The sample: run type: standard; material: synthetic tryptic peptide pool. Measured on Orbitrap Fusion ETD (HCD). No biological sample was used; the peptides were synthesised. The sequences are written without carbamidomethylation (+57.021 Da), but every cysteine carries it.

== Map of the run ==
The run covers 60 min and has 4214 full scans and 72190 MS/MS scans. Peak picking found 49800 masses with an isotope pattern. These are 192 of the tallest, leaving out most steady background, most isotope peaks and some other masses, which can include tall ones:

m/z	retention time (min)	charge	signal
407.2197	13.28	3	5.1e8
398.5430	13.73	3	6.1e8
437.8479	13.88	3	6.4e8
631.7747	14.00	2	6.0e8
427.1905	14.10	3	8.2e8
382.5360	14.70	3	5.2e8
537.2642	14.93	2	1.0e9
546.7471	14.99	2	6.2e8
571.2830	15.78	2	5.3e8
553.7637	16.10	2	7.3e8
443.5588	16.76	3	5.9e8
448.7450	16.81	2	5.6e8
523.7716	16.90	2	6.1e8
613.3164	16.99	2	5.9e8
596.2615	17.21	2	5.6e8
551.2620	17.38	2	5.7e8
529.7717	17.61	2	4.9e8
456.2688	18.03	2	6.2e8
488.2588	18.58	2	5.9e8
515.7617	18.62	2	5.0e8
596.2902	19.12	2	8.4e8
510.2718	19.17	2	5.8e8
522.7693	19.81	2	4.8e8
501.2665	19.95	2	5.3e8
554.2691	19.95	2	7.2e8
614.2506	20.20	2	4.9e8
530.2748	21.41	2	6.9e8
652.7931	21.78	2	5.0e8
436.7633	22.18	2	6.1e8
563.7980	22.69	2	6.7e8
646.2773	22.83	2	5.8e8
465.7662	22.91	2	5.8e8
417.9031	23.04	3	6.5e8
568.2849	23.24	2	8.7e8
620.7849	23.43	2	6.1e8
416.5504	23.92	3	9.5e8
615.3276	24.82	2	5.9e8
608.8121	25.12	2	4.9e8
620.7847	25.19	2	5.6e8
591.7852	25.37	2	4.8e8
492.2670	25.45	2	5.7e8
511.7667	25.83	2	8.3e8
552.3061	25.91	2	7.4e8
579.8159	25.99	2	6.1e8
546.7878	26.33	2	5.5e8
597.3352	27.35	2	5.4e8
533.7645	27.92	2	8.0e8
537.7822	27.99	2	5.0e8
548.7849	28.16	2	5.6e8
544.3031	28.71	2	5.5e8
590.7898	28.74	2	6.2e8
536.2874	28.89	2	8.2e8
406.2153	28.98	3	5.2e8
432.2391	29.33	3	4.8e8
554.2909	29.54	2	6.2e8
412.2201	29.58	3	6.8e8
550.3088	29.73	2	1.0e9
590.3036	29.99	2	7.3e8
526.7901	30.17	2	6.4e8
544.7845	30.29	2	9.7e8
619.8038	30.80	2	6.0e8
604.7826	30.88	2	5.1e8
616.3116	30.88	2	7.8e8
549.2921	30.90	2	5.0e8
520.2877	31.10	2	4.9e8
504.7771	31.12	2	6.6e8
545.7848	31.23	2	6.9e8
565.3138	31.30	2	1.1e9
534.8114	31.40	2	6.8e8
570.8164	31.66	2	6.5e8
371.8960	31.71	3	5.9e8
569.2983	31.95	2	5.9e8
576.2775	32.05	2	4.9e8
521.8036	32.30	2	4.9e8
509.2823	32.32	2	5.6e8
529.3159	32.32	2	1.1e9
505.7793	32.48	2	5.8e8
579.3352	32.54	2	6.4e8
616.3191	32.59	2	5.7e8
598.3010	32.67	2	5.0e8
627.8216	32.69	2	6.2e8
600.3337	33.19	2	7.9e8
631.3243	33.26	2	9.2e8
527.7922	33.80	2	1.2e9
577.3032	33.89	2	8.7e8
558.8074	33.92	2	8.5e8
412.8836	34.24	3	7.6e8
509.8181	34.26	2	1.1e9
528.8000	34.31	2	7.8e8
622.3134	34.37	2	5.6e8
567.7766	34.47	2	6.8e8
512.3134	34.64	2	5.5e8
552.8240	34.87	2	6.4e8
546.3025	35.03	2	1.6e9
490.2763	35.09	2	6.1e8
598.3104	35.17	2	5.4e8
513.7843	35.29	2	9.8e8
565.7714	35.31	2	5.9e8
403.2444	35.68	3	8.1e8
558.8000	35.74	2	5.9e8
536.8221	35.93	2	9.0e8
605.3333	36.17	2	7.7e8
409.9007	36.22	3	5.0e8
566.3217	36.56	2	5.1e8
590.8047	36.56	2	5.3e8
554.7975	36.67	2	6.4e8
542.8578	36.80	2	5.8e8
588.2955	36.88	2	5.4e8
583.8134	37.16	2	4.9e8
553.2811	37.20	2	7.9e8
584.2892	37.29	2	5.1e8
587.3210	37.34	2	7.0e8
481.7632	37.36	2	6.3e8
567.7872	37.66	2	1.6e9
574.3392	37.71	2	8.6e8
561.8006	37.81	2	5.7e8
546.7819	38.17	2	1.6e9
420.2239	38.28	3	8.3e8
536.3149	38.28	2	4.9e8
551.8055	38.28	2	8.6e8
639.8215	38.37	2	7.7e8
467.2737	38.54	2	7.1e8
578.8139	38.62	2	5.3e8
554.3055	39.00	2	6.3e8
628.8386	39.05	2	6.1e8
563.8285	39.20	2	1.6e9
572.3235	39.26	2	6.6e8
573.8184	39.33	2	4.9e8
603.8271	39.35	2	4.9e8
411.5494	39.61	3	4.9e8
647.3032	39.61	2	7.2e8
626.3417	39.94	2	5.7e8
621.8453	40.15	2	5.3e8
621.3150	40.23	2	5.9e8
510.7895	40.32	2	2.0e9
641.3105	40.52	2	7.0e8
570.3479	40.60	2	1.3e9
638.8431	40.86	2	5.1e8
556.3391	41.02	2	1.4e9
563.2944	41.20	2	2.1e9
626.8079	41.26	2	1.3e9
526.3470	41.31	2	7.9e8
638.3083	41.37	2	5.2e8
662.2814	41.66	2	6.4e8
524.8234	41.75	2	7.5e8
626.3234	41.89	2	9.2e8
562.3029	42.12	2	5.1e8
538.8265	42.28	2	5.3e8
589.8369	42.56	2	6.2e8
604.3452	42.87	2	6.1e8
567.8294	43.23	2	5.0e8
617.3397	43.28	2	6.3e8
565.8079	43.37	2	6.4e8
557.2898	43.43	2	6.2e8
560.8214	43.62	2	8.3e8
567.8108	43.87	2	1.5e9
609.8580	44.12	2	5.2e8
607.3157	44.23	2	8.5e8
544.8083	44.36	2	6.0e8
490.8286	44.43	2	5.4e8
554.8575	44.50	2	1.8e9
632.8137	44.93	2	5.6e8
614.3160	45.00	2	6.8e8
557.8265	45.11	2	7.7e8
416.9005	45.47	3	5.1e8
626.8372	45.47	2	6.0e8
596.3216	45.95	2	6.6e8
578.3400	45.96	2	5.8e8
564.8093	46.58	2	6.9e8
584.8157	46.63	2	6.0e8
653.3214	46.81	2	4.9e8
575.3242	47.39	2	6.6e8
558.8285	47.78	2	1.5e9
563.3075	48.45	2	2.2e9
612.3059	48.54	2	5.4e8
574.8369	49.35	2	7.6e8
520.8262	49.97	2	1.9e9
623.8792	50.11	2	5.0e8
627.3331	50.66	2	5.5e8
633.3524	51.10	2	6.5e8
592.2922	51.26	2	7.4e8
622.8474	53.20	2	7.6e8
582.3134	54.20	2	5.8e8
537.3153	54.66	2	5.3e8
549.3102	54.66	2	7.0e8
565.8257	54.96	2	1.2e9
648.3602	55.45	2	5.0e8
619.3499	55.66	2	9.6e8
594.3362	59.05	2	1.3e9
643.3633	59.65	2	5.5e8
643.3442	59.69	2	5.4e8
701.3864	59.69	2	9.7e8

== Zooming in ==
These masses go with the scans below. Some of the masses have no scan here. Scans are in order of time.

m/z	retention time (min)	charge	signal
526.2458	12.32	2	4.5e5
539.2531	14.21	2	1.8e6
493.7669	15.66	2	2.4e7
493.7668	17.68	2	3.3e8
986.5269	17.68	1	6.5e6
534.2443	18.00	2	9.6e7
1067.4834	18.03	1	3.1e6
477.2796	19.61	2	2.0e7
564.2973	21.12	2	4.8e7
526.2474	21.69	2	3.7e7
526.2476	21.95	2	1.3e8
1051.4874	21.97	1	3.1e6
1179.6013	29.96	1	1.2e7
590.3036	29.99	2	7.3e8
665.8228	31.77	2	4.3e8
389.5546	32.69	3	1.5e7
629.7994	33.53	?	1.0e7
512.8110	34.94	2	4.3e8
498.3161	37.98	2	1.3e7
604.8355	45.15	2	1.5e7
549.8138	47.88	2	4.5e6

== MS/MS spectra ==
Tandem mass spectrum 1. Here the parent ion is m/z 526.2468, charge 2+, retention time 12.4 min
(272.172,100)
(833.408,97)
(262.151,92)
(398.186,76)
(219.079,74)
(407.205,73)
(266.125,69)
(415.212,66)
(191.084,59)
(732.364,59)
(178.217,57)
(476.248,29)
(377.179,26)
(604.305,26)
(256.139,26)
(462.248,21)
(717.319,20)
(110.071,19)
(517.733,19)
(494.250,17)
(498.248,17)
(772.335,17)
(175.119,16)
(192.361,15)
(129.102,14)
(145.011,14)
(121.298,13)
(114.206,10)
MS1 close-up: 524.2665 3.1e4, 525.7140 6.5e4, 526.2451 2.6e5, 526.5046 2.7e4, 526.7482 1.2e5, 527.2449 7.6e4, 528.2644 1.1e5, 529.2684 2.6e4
Fragment assignments: y(1) +R = 175.119 | y(2) +S = 262.151 | y(3) +D = 377.179 | y(4) +V = 476.248 | y(5) +Q = 604.305 | y(6) +Q = 732.364 | y(7) +T = 833.408 | b(2) +M[Oxidation]A = 219.079 | b(7)-H2O = 772.335 | a(2) = 191.084 | p-CH4SO^2 = 494.250 | p-NH3^2 = 517.733
Rank 1: M[Oxidation]ATQQVDSR
P(correct): 99%
Competing matches: nothing close

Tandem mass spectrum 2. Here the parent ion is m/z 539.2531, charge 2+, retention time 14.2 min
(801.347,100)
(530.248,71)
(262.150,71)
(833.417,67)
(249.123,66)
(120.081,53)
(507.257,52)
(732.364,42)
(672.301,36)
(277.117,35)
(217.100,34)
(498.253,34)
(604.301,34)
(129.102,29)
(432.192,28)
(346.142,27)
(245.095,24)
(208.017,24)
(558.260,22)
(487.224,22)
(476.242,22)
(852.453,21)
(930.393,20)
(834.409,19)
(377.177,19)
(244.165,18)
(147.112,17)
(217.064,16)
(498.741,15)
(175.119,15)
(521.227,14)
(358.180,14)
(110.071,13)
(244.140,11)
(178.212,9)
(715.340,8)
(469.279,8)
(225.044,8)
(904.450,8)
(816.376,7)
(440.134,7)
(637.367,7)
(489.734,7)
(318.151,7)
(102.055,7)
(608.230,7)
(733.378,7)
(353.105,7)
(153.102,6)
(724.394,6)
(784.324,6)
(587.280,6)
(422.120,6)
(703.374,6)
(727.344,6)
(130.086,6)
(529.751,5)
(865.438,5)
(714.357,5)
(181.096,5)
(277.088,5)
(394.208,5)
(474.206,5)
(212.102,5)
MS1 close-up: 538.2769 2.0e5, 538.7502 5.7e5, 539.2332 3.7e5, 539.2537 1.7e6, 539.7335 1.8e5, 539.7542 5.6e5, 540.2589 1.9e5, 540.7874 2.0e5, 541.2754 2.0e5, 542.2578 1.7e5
Relative to scan 1, this peptide measures about 26.01 Da heavier. The peaks in common include that scan's y(1), y(2), y(3), y(4), y(5), y(6) and y(7). Moved by the same mass: that scan's b(2) to 245.095.
Fragment assignments: y(1) +R = 175.119 | y(2) +S = 262.150 | y(3) +D = 377.177 | y(4) +V = 476.242 | y(5) +Q = 604.301 | y(6) +Q = 732.364 | y(7) +T = 833.417 | y(8) +A = 904.450 | b(2) +[Acetyl]-MA = 245.095 | b(3) +T = 346.142 | b(4) +Q = 474.206 | y(2)-H2O = 244.140 | y(5)-NH3 = 587.280 | y(6)-H2O = 714.357 | y(6)-NH3 = 715.340 | a(2) = 217.100 | a(3) = 318.151 | p-H2O^2 = 530.248 | y(6) isotope = 733.378 | y(7) isotope = 834.409
Rank 1: [Acetyl]-MATQQVDSR
P(correct): 99%
Competing matches: nothing close

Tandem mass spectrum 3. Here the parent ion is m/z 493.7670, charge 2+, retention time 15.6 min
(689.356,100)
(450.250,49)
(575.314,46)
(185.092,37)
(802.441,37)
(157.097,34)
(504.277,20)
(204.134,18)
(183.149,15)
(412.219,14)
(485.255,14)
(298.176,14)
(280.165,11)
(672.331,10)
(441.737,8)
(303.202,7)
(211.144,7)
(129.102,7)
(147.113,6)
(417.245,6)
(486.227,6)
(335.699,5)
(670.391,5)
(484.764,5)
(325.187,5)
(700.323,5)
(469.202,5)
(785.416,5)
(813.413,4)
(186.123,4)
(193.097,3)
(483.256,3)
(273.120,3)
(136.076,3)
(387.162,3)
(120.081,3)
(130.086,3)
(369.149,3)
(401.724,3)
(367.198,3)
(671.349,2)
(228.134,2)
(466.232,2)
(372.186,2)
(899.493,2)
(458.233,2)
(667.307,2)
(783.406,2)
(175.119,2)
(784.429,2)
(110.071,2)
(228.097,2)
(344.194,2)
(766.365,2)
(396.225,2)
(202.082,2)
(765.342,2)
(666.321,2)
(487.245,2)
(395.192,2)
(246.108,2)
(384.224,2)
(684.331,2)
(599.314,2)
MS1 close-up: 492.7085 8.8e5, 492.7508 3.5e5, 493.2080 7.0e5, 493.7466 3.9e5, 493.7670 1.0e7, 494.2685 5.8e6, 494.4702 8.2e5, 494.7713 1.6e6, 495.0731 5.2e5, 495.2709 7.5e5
Fragment assignments: y(1) +K = 147.113 | y(2) +G = 204.134 | y(3) +V = 303.202 | y(4) +N = 417.245 | y(5) +S = 504.277 | y(6) +A = 575.314 | y(7) +N = 689.356 | y(8) +I = 802.441 | y(8)^2 = 401.724 | y(9) +P = 899.493 | y(9)^2 = 450.250 | b(2) +SP = 185.092 | b(3) +I = 298.176 | b(4) +N = 412.219 | b(5) +A = 483.256 | b(7) +SN = 684.331 | b(8) +V = 783.406 | y(1)-H2O = 129.102 | y(1)-NH3 = 130.086 | y(2)-H2O = 186.123 | y(5)-NH3 = 487.245 | y(7)-H2O = 671.349 | y(7)-NH3 = 672.331 | y(8)-H2O = 784.429 | y(8)-NH3 = 785.416 | y(9)-NH3^2 = 441.737 | b(3)-H2O = 280.165 | b(4)-NH3 = 395.192 | b(5)-NH3 = 466.232 | b(7)-H2O = 666.321 | b(7)-NH3 = 667.307 | b(8)-NH3 = 766.365 | a(2) = 157.097 | a(4) = 384.224 | p-H2O^2 = 484.764 | p-NH3^2 = 485.255 | internal-PI-CO = 183.149 | internal-SN = 202.082 | internal-PI = 211.144 | internal-IN = 228.134 | internal-NAS = 273.120 | internal-PIN = 325.187 | internal-ASNV = 372.186 | internal-NASN = 387.162 | internal-PINA = 396.225
Rank 1: SPINASNVGK
P(correct): 99%
Competing matches: nothing close

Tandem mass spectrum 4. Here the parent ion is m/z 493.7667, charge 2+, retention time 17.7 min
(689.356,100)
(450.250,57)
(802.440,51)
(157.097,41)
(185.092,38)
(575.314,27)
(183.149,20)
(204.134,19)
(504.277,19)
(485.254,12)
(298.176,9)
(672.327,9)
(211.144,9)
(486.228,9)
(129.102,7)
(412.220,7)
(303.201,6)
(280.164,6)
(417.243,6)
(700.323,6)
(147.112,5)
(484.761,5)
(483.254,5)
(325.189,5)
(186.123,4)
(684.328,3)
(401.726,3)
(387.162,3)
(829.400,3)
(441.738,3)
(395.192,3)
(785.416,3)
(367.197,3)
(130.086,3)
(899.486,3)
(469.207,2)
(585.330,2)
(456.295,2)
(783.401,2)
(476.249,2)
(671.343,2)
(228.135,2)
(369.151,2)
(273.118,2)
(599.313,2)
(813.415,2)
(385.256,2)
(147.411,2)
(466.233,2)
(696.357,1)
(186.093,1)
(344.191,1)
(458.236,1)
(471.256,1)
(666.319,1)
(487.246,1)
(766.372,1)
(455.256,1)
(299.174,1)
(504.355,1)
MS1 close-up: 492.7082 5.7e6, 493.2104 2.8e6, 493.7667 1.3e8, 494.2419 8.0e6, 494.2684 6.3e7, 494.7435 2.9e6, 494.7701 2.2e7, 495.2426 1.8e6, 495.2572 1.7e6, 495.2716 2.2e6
The same precursor as scan 3, but 2 min later. Shared peaks include that scan's y(4), y(5), y(6), y(7), y(8), y(8)^2, y(9) and y(9)^2.
Fragment assignments: y(1) +K = 147.112 | y(2) +G = 204.134 | y(3) +V = 303.201 | y(4) +N = 417.243 | y(5) +S = 504.277 | y(6) +A = 575.314 | y(7) +N = 689.356 | y(8) +I = 802.440 | y(8)^2 = 401.726 | y(9) +P = 899.486 | y(9)^2 = 450.250 | b(2) +SP = 185.092 | b(3) +I = 298.176 | b(4) +N = 412.220 | b(5) +A = 483.254 | b(7) +SN = 684.328 | b(8) +V = 783.401 | y(1)-H2O = 129.102 | y(1)-NH3 = 130.086 | y(2)-H2O = 186.123 | y(5)-NH3 = 487.246 | y(7)-H2O = 671.343 | y(7)-NH3 = 672.327 | y(8)-NH3 = 785.416 | y(9)-NH3^2 = 441.738 | b(3)-H2O = 280.164 | b(4)-NH3 = 395.192 | b(5)-NH3 = 466.233 | b(7)-H2O = 666.319 | b(8)-NH3 = 766.372 | a(2) = 157.097 | a(5) = 455.256 | p-H2O^2 = 484.761 | p-NH3^2 = 485.254 | internal-PI-CO = 183.149 | internal-PI = 211.144 | internal-IN = 228.135 | internal-NAS = 273.118 | internal-INA = 299.174 | internal-PIN = 325.189 | internal-NASN = 387.162 | b(2) isotope = 186.093
Rank 1: SPINASNVGK
P(correct): 99%
Competing matches: nothing close

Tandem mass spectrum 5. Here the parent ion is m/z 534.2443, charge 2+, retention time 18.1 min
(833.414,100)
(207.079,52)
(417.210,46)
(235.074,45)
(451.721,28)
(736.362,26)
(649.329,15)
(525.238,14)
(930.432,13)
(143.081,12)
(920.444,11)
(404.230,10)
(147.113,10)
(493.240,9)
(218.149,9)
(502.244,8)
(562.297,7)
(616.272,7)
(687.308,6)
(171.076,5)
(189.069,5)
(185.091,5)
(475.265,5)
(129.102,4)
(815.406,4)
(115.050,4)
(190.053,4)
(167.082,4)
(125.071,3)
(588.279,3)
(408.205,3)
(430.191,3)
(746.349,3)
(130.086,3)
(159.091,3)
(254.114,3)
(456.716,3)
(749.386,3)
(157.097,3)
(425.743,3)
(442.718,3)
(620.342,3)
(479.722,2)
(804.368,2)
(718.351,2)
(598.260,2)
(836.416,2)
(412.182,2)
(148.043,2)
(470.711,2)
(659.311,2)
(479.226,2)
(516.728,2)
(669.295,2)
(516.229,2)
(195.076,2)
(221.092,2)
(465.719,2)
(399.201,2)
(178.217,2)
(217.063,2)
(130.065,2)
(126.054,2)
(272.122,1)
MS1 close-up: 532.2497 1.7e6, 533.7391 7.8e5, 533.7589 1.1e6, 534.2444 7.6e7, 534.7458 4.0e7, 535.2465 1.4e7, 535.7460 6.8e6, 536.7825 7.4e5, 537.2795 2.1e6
Fragment assignments: y(1) +K = 147.113 | y(2) +A = 218.149 | y(3) +W = 404.230 | y(4) +A = 475.265 | y(5) +S = 562.297 | y(6) +S = 649.329 | y(7) +S = 736.362 | y(8) +P = 833.414 | y(8)^2 = 417.210 | y(9) +S = 920.444 | b(2) +M[Oxidation]S = 235.074 | y(1)-H2O = 129.102 | y(1)-NH3 = 130.086 | y(7)-H2O = 718.351 | y(8)-H2O = 815.406 | y(8)-H2O^2 = 408.205 | y(9)-H2O^2 = 451.721 | b(2)-CH4SO = 171.076 | b(2)-H2O = 217.063 | a(2) = 207.079 | p-CH4SO^2 = 502.244 | p-H2O^2 = 525.238 | internal-SP-CO = 157.097 | internal-SP-H2O = 167.082 | internal-SP = 185.091 | internal-SPS-H2O = 254.114 | internal-SPS = 272.122 | internal-PSSSA = 430.191 | internal-PSSSAW = 616.272 | immonium W = 159.091
Rank 1: M[Oxidation]SPSSSAWAK
P(correct): 99%
Competing matches: nothing close

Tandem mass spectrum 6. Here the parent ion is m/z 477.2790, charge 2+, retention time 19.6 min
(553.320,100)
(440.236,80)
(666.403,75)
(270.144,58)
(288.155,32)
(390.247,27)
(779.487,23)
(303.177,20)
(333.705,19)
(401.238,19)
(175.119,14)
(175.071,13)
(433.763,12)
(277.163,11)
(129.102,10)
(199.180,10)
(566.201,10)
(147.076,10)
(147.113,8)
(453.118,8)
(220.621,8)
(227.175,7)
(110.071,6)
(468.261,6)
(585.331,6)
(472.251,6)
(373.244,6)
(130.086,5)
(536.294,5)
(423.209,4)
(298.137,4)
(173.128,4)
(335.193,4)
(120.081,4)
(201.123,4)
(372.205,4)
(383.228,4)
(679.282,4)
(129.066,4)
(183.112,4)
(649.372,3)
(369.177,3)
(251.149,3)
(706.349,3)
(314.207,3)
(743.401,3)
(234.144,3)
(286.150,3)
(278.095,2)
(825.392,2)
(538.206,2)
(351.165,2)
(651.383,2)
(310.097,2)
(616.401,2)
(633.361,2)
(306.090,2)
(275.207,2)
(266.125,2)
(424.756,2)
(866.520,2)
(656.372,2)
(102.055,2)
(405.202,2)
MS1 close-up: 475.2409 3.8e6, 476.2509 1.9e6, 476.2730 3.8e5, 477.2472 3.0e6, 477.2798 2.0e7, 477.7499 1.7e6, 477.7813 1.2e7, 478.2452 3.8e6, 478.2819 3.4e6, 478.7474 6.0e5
Fragment assignments: y(1) +R = 175.119 | y(2) +Q = 303.177 | y(3) +H = 440.236 | y(4) +I = 553.320 | y(4)^2 = 277.163 | y(5) +I = 666.403 | y(5)^2 = 333.705 | y(6) +L = 779.487 | y(6)^2 = 390.247 | y(7) +S = 866.520 | y(7)^2 = 433.763 | b(2) +SS = 175.071 | b(3) +L = 288.155 | b(4) +I = 401.238 | b(6) +IH = 651.383 | y(2)-NH3 = 286.150 | y(3)-NH3 = 423.209 | y(4)-NH3 = 536.294 | y(5)-NH3 = 649.372 | y(7)-H2O^2 = 424.756 | b(3)-H2O = 270.144 | b(4)-H2O = 383.228 | a(2) = 147.076 | a(4) = 373.244 | internal-SL-CO = 173.128 | internal-SL-H2O = 183.112 | internal-LI-CO = 199.180 | internal-SL = 201.123 | internal-LI = 227.175 | internal-IH = 251.149 | internal-HQ = 266.125 | internal-SLI = 314.207 | immonium H = 110.071
Rank 1: SSLIIHQR
P(correct): 30%
Competing matches: SSLILHQR (prob. 30%); SSILLHQR (prob. 30%)
Leucine and isoleucine cannot be told apart here.

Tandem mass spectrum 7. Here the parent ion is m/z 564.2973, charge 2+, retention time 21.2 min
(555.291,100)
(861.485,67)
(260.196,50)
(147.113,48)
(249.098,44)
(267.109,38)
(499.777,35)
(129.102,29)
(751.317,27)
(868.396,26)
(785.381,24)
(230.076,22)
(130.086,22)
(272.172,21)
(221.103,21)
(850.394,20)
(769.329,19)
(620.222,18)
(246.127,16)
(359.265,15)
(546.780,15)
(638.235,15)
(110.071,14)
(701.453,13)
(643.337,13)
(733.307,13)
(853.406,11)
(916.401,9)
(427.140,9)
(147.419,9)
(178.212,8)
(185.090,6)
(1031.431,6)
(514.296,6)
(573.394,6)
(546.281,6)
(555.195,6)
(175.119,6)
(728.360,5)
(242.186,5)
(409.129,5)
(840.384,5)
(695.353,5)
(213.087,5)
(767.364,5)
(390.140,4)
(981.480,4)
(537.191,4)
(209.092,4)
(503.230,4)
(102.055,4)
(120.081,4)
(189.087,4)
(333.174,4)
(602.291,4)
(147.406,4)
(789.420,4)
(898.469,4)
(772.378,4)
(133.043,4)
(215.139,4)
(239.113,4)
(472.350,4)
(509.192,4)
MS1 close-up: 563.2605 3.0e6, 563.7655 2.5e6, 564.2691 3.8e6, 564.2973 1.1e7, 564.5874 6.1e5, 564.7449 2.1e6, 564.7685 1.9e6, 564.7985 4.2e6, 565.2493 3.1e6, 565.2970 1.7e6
Fragment assignments: nothing assigned
Rank 1: no reliable match

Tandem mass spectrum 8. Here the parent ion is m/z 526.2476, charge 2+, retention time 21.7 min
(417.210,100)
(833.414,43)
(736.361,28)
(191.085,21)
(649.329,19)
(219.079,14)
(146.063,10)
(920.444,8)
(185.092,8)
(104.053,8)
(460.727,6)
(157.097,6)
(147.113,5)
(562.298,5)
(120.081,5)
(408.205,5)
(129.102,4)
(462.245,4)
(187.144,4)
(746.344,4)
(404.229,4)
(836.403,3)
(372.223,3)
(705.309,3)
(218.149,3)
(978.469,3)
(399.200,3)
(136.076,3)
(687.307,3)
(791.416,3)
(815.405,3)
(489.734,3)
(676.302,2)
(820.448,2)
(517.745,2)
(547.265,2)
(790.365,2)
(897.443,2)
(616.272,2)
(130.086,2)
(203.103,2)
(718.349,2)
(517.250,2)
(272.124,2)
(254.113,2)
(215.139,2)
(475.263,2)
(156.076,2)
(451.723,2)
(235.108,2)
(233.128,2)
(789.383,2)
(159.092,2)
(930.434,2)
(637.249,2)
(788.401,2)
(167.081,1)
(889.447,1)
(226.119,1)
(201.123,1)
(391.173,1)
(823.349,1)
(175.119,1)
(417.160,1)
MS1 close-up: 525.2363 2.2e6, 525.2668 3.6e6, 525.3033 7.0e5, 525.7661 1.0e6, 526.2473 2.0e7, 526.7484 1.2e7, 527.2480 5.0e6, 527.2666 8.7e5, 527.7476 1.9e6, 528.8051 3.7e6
Against scan 5, the neutral mass is about 15.99 Da lighter. The peaks in common include scan 5's y(3), y(4), y(5), y(6), y(7), y(8), y(8)^2 and y(9). Moved by the same mass: that scan's b(2) to 219.079.
Fragment assignments: y(1) +K = 147.113 | y(2) +A = 218.149 | y(3) +W = 404.229 | y(4) +A = 475.263 | y(5) +S = 562.298 | y(6) +S = 649.329 | y(7) +S = 736.361 | y(8) +P = 833.414 | y(8)^2 = 417.210 | y(9) +S = 920.444 | y(9)^2 = 460.727 | b(2) +MS = 219.079 | y(1)-H2O = 129.102 | y(1)-NH3 = 130.086 | y(2)-NH3 = 201.123 | y(7)-H2O = 718.349 | y(8)-H2O = 815.405 | y(8)-H2O^2 = 408.205 | y(9)-H2O^2 = 451.723 | a(2) = 191.085 | internal-SP-CO = 157.097 | internal-SP-H2O = 167.081 | internal-SP = 185.092 | internal-SPS-H2O = 254.113 | internal-SPS = 272.124 | internal-PSSSAW = 616.272 | immonium M = 104.053 | immonium W = 159.092
Rank 1: MSPSSSAWAK
P(correct): 99%
Competing matches: nothing close

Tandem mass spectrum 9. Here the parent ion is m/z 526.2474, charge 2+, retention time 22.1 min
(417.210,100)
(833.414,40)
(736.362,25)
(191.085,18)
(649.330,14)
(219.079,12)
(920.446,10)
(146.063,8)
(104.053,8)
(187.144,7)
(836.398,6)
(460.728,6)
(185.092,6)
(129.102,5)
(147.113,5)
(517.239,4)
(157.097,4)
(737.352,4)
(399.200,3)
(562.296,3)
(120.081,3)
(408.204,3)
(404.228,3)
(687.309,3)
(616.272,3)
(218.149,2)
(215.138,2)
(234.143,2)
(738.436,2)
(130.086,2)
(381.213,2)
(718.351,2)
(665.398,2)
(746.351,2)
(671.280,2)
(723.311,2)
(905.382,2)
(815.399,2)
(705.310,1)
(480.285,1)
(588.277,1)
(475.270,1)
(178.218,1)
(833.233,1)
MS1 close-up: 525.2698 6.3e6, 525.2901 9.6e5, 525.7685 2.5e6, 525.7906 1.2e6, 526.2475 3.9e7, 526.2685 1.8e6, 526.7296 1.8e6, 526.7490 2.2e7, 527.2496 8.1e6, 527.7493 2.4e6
Same precursor as scan 8 and at about the same time. Recurring here: scan 8's y(4), y(5), y(6), y(7), y(8), y(8)^2, y(9) and y(9)^2.
Fragment assignments: y(1) +K = 147.113 | y(2) +A = 218.149 | y(3) +W = 404.228 | y(4) +A = 475.270 | y(5) +S = 562.296 | y(6) +S = 649.330 | y(7) +S = 736.362 | y(8) +P = 833.414 | y(8)^2 = 417.210 | y(9) +S = 920.446 | y(9)^2 = 460.728 | b(2) +MS = 219.079 | b(9) = 905.382 | y(1)-H2O = 129.102 | y(1)-NH3 = 130.086 | y(7)-H2O = 718.351 | y(8)-H2O = 815.399 | y(8)-H2O^2 = 408.204 | a(2) = 191.085 | p-H2O^2 = 517.239 | internal-SP-CO = 157.097 | internal-SP = 185.092 | internal-PSSSAW = 616.272 | immonium M = 104.053
Rank 1: MSPSSSAWAK
P(correct): 99%
Competing matches: nothing close

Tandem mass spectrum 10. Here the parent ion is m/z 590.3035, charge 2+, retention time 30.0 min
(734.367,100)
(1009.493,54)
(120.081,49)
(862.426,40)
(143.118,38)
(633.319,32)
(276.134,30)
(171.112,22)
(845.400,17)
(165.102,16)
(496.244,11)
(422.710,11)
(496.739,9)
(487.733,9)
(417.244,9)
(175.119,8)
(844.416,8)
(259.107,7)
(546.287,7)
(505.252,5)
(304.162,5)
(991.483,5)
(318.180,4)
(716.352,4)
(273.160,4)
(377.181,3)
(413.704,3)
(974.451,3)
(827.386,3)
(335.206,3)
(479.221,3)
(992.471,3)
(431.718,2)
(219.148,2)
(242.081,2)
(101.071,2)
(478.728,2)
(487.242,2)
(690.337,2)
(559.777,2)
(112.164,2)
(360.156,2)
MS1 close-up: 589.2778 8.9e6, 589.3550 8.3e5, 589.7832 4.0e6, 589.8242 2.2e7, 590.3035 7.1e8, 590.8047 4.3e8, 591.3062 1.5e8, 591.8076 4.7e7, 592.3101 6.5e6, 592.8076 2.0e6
Fragment assignments: y(1) +R = 175.119 | y(2) +E = 304.162 | y(3) +L = 417.244 | y(4) +E = 546.287 | y(5) +S = 633.319 | y(6) +T = 734.367 | y(7) +Q = 862.426 | y(7)^2 = 431.718 | y(8) +F = 1009.493 | y(8)^2 = 505.252 | b(2) +AV = 171.112 | b(3) +F = 318.180 | y(6)-H2O = 716.352 | y(7)-H2O = 844.416 | y(7)-NH3 = 845.400 | y(7)-H2O^2 = 422.710 | y(8)-H2O = 991.483 | y(8)-NH3 = 992.471 | y(8)-H2O^2 = 496.244 | y(8)-NH3^2 = 496.739 | a(2) = 143.118 | internal-FQ = 276.134 | internal-FQT = 377.181 | immonium Q = 101.071 | immonium F = 120.081
Rank 1: AVFQTSELER
P(correct): 99%
Competing matches: nothing close

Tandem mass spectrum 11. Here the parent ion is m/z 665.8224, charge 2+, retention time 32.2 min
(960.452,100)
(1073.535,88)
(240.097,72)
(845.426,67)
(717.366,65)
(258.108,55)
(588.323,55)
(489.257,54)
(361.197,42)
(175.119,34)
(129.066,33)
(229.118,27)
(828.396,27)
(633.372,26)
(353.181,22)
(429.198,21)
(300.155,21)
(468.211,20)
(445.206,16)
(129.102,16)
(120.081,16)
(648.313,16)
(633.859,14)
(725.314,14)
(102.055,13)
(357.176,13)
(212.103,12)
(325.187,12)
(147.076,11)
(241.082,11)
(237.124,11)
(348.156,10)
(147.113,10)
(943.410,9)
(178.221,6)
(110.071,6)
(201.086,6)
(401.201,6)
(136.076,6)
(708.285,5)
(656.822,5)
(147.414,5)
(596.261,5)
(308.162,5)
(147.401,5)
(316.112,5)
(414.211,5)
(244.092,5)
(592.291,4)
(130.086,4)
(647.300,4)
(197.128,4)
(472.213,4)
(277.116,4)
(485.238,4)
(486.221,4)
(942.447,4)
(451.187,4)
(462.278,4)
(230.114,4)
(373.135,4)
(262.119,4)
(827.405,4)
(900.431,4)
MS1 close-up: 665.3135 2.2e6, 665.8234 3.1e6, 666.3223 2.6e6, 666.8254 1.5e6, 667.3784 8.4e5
Fragment assignments: y(1) +R = 175.119 | y(2) +W = 361.197 | y(3) +Q = 489.257 | y(4) +V = 588.323 | y(5) +E = 717.366 | y(6) +Q = 845.426 | y(7) +D = 960.452 | y(8) +L = 1073.535 | b(2) +EQ = 258.108 | b(4) +LD = 486.221 | y(6)-NH3 = 828.396 | y(6)-H2O^2 = 414.211 | y(7)-H2O = 942.447 | y(9)-H2O^2 = 592.291 | b(2)-H2O = 240.097 | b(2)-NH3 = 241.082 | b(3)-H2O = 353.181 | b(4)-H2O = 468.211 | b(5)-H2O = 596.261 | b(6)-H2O = 725.314 | a(1) = 102.055 | a(2) = 230.114 | p-H2O^2 = 656.822 | internal-LD = 229.118 | internal-DQ = 244.092 | internal-QLD = 357.176 | internal-DQE = 373.135 | internal-QLDQ = 485.238
Rank 1: EQLDQEVQWR
P(correct): 99%
Competing matches: nothing close

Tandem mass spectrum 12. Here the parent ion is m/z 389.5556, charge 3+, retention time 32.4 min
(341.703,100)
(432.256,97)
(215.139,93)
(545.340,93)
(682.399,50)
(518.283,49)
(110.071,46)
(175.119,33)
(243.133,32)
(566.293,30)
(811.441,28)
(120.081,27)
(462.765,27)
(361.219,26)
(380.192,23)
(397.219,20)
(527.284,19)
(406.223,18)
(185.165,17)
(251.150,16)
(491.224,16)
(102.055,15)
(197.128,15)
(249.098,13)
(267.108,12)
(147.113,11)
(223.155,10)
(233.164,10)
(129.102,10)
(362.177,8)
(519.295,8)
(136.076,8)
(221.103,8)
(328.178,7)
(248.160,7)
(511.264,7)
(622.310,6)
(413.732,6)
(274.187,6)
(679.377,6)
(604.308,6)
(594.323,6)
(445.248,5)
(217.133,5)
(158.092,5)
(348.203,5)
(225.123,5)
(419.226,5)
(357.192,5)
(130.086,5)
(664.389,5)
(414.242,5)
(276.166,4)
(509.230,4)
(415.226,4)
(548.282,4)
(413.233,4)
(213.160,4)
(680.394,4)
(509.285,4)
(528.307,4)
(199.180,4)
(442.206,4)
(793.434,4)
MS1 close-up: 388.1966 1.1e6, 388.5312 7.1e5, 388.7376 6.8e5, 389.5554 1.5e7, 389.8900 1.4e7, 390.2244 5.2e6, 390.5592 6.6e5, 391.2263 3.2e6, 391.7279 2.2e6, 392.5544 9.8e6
Fragment assignments: y(1) +R = 175.119 | y(2) +V = 274.187 | y(3) +S = 361.219 | y(4) +A = 432.256 | y(5) +L = 545.340 | y(6) +H = 682.399 | y(6)^2 = 341.703 | y(7) +E = 811.441 | y(7)^2 = 406.223 | y(8)^2 +L = 462.765 | y(9)^2 +E = 527.284 | b(2) +LE = 243.133 | y(1)-NH3 = 158.092 | y(4)-H2O = 414.242 | y(4)-NH3 = 415.226 | y(6)-H2O = 664.389 | y(7)-H2O = 793.434 | y(7)-H2O^2 = 397.219 | y(9)-H2O^2 = 518.283 | b(2)-H2O = 225.123 | b(5)-H2O = 604.308 | a(2) = 215.139 | internal-HL-CO = 223.155 | internal-EH-H2O = 249.098 | internal-HL = 251.150 | internal-EH = 267.108 | internal-LEH-H2O = 362.177 | internal-LEH = 380.192 | internal-ELEH = 509.230 | immonium E = 102.055 | immonium H = 110.071
Rank 1: LELEHLASVR
P(correct): 99%
Competing matches: nothing close

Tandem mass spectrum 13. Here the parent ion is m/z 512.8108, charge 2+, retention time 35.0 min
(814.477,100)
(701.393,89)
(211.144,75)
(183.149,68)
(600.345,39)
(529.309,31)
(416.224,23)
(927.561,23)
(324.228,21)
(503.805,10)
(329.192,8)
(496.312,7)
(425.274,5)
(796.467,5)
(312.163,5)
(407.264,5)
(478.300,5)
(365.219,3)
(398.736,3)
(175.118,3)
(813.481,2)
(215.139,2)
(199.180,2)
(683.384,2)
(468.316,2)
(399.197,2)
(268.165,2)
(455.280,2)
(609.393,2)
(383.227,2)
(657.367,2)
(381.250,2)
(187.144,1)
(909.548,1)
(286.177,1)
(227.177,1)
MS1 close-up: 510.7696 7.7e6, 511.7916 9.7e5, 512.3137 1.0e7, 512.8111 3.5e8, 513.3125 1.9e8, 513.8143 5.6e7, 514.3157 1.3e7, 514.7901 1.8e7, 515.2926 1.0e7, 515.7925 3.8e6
Fragment assignments: y(1) +R = 175.118 | y(3) +PG = 329.192 | y(4) +S = 416.224 | y(5) +I = 529.309 | y(6) +A = 600.345 | y(7) +T = 701.393 | y(8) +L = 814.477 | y(9) +L = 927.561 | b(2) +PL = 211.144 | b(3) +L = 324.228 | b(4) +T = 425.274 | b(5) +A = 496.312 | b(6) +I = 609.393 | y(3)-NH3 = 312.163 | y(4)-NH3 = 399.197 | y(7)-H2O = 683.384 | y(8)-H2O = 796.467 | y(8)-H2O^2 = 398.736 | y(9)-H2O = 909.548 | y(9)-H2O^2 = 455.280 | b(4)-H2O = 407.264 | b(5)-H2O = 478.300 | a(2) = 183.149 | a(5) = 468.316 | p-H2O^2 = 503.805 | internal-LT-CO = 187.144 | internal-LL-CO = 199.180 | internal-LT = 215.139 | internal-LL = 227.177 | internal-LTA-H2O = 268.165 | internal-LTA = 286.177
Rank 1: PLLTAISPGR
P(correct): 99%
Competing matches: nothing close

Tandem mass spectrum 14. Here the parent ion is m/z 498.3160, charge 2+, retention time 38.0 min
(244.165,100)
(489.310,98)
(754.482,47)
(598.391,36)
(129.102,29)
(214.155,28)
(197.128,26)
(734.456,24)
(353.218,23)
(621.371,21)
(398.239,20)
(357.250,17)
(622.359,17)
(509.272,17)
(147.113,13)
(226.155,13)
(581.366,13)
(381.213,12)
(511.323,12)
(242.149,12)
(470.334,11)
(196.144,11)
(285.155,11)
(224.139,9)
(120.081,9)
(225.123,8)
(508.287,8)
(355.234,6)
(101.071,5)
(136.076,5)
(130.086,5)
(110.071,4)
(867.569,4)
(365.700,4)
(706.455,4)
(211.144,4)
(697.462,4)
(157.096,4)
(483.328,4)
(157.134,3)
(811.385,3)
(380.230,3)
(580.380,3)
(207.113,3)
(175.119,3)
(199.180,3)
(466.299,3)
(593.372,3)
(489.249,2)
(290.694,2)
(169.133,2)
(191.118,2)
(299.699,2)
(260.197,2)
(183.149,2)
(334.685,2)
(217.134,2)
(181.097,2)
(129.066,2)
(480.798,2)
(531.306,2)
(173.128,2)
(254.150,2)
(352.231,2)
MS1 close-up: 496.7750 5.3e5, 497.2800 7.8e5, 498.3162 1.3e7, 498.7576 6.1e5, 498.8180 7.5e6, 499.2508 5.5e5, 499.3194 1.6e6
Fragment assignments: y(1) +K = 147.113 | y(2) +P = 244.165 | y(3) +L = 357.250 | y(4) +L = 470.334 | y(5) +Q = 598.391 | y(5)^2 = 299.699 | y(6) +V = 697.462 | y(7) +G = 754.482 | y(8) +L = 867.569 | b(2) +QL = 242.149 | b(4) +GV = 398.239 | y(1)-H2O = 129.102 | y(1)-NH3 = 130.086 | y(2)-H2O = 226.155 | y(5)-NH3 = 581.366 | b(2)-H2O = 224.139 | b(2)-NH3 = 225.123 | b(4)-H2O = 380.230 | b(4)-NH3 = 381.213 | b(5)-H2O = 508.287 | b(5)-NH3 = 509.272 | b(6)-H2O = 621.371 | b(6)-NH3 = 622.359 | b(7)-H2O = 734.456 | a(1) = 101.071 | a(2) = 214.155 | p-H2O^2 = 489.310 | internal-GV = 157.096 | internal-LP-CO = 183.149 | internal-LP = 211.144 | internal-GVQ = 285.155 | internal-QLL = 355.234
Rank 1: QLGVQLLPK
P(correct): 99%
Competing matches: nothing close

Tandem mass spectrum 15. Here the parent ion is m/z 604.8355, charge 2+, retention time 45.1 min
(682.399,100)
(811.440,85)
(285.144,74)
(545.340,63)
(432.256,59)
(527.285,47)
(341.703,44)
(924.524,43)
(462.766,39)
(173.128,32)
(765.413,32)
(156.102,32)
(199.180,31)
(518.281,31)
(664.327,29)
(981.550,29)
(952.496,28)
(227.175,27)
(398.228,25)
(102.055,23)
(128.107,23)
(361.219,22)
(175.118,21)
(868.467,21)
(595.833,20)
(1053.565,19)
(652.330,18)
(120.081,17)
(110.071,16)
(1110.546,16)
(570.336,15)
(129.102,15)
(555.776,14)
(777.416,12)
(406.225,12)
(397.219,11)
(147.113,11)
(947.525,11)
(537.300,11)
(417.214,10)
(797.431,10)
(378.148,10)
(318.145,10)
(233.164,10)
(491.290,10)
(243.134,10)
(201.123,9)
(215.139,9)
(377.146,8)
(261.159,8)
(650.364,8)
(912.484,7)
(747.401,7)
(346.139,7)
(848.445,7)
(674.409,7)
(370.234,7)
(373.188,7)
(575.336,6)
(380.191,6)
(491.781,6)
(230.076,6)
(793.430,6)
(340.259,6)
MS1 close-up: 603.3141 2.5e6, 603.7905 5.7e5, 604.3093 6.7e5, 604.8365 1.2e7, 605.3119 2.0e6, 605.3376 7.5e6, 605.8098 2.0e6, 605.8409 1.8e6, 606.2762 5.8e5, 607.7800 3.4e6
Compared with scan 12, this peptide measures about 42.01 Da heavier. The peaks in common include scan 12's y(3), y(4), y(5), y(6), y(6)^2, y(7), y(7)^2 and y(8)^2. Moved by the same mass: scan 12's b(2) to 285.144.
Fragment assignments: y(1) +R = 175.118 | y(3) +SV = 361.219 | y(4) +A = 432.256 | y(5) +L = 545.340 | y(6) +H = 682.399 | y(6)^2 = 341.703 | y(7) +E = 811.440 | y(7)^2 = 406.225 | y(8) +L = 924.524 | y(8)^2 = 462.766 | y(9) +E = 1053.565 | b(1) +[Acetyl]-L = 156.102 | b(2) +E = 285.144 | b(3) +L = 398.228 | b(5) +EH = 664.327 | b(6) +L = 777.416 | b(7) +A = 848.445 | y(7)-H2O = 793.430 | y(7)-H2O^2 = 397.219 | y(9)-H2O^2 = 518.281 | a(1) = 128.107 | a(3) = 370.234 | p-H2O^2 = 595.833 | internal-EL-CO = 215.139 | internal-EL = 243.134 | internal-LEH = 380.191 | immonium E = 102.055 | immonium H = 110.071
Rank 1: [Acetyl]-LELEHLASVR
P(correct): 90%
Competing matches: nothing close

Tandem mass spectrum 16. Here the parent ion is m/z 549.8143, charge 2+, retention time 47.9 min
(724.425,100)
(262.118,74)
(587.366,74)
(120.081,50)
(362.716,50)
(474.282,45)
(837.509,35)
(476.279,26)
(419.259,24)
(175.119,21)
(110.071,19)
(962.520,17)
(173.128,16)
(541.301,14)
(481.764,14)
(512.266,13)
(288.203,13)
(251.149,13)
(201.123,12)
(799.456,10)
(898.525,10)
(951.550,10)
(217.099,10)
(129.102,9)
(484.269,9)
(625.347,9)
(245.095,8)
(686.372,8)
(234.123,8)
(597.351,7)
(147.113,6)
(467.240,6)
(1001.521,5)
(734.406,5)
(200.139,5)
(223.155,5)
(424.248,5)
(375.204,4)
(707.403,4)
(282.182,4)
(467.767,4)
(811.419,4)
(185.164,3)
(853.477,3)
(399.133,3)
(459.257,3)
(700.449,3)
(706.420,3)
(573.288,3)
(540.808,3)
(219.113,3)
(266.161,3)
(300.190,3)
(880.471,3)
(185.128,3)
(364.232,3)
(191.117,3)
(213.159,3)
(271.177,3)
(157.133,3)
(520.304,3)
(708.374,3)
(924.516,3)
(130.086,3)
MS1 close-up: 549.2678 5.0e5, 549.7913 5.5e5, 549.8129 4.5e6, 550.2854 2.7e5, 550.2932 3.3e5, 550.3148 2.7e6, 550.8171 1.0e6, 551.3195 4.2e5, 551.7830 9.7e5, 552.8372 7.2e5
Fragment assignments: y(1) +R = 175.119 | y(2) +L = 288.203 | y(3) +W = 474.282 | y(4) +L = 587.366 | y(5) +H = 724.425 | y(5)^2 = 362.716 | y(6) +I = 837.509 | y(6)^2 = 419.259 | y(7) +N = 951.550 | y(7)^2 = 476.279 | b(2) +FN = 262.118 | b(3) +I = 375.204 | b(4) +H = 512.266 | b(5) +L = 625.347 | b(6) +W = 811.419 | b(7) +L = 924.516 | y(2)-NH3 = 271.177 | y(5)-NH3 = 707.403 | y(7)-NH3^2 = 467.767 | a(2) = 234.123 | a(4) = 484.269 | a(5) = 597.351 | p-H2O^2 = 540.808 | p-NH3^2 = 541.301 | internal-IH-CO = 223.155 | internal-IH = 251.149 | internal-IHL = 364.232 | immonium H = 110.071 | immonium F = 120.081
Rank 1: FNIHLWLR
P(correct): 99%
Competing matches: nothing close

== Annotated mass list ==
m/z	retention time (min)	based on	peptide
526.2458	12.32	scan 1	M[Oxidation]ATQQVDSR
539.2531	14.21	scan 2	[Acetyl]-MATQQVDSR
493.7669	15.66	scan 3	SPINASNVGK
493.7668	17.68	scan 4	SPINASNVGK
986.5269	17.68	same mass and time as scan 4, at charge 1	SPINASNVGK
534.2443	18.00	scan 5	M[Oxidation]SPSSSAWAK
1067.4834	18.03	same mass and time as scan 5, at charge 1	M[Oxidation]SPSSSAWAK
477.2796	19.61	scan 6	SSLIIHQR (I or L uncertain)
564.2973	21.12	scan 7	no label
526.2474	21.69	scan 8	MSPSSSAWAK
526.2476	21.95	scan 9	MSPSSSAWAK
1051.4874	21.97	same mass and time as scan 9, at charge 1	MSPSSSAWAK
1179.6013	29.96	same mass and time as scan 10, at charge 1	AVFQTSELER
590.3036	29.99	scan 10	AVFQTSELER
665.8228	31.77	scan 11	EQLDQEVQWR
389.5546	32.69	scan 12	LELEHLASVR
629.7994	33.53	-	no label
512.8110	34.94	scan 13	PLLTAISPGR
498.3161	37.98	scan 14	QLGVQLLPK
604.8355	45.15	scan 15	[Acetyl]-LELEHLASVR
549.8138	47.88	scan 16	FNIHLWLR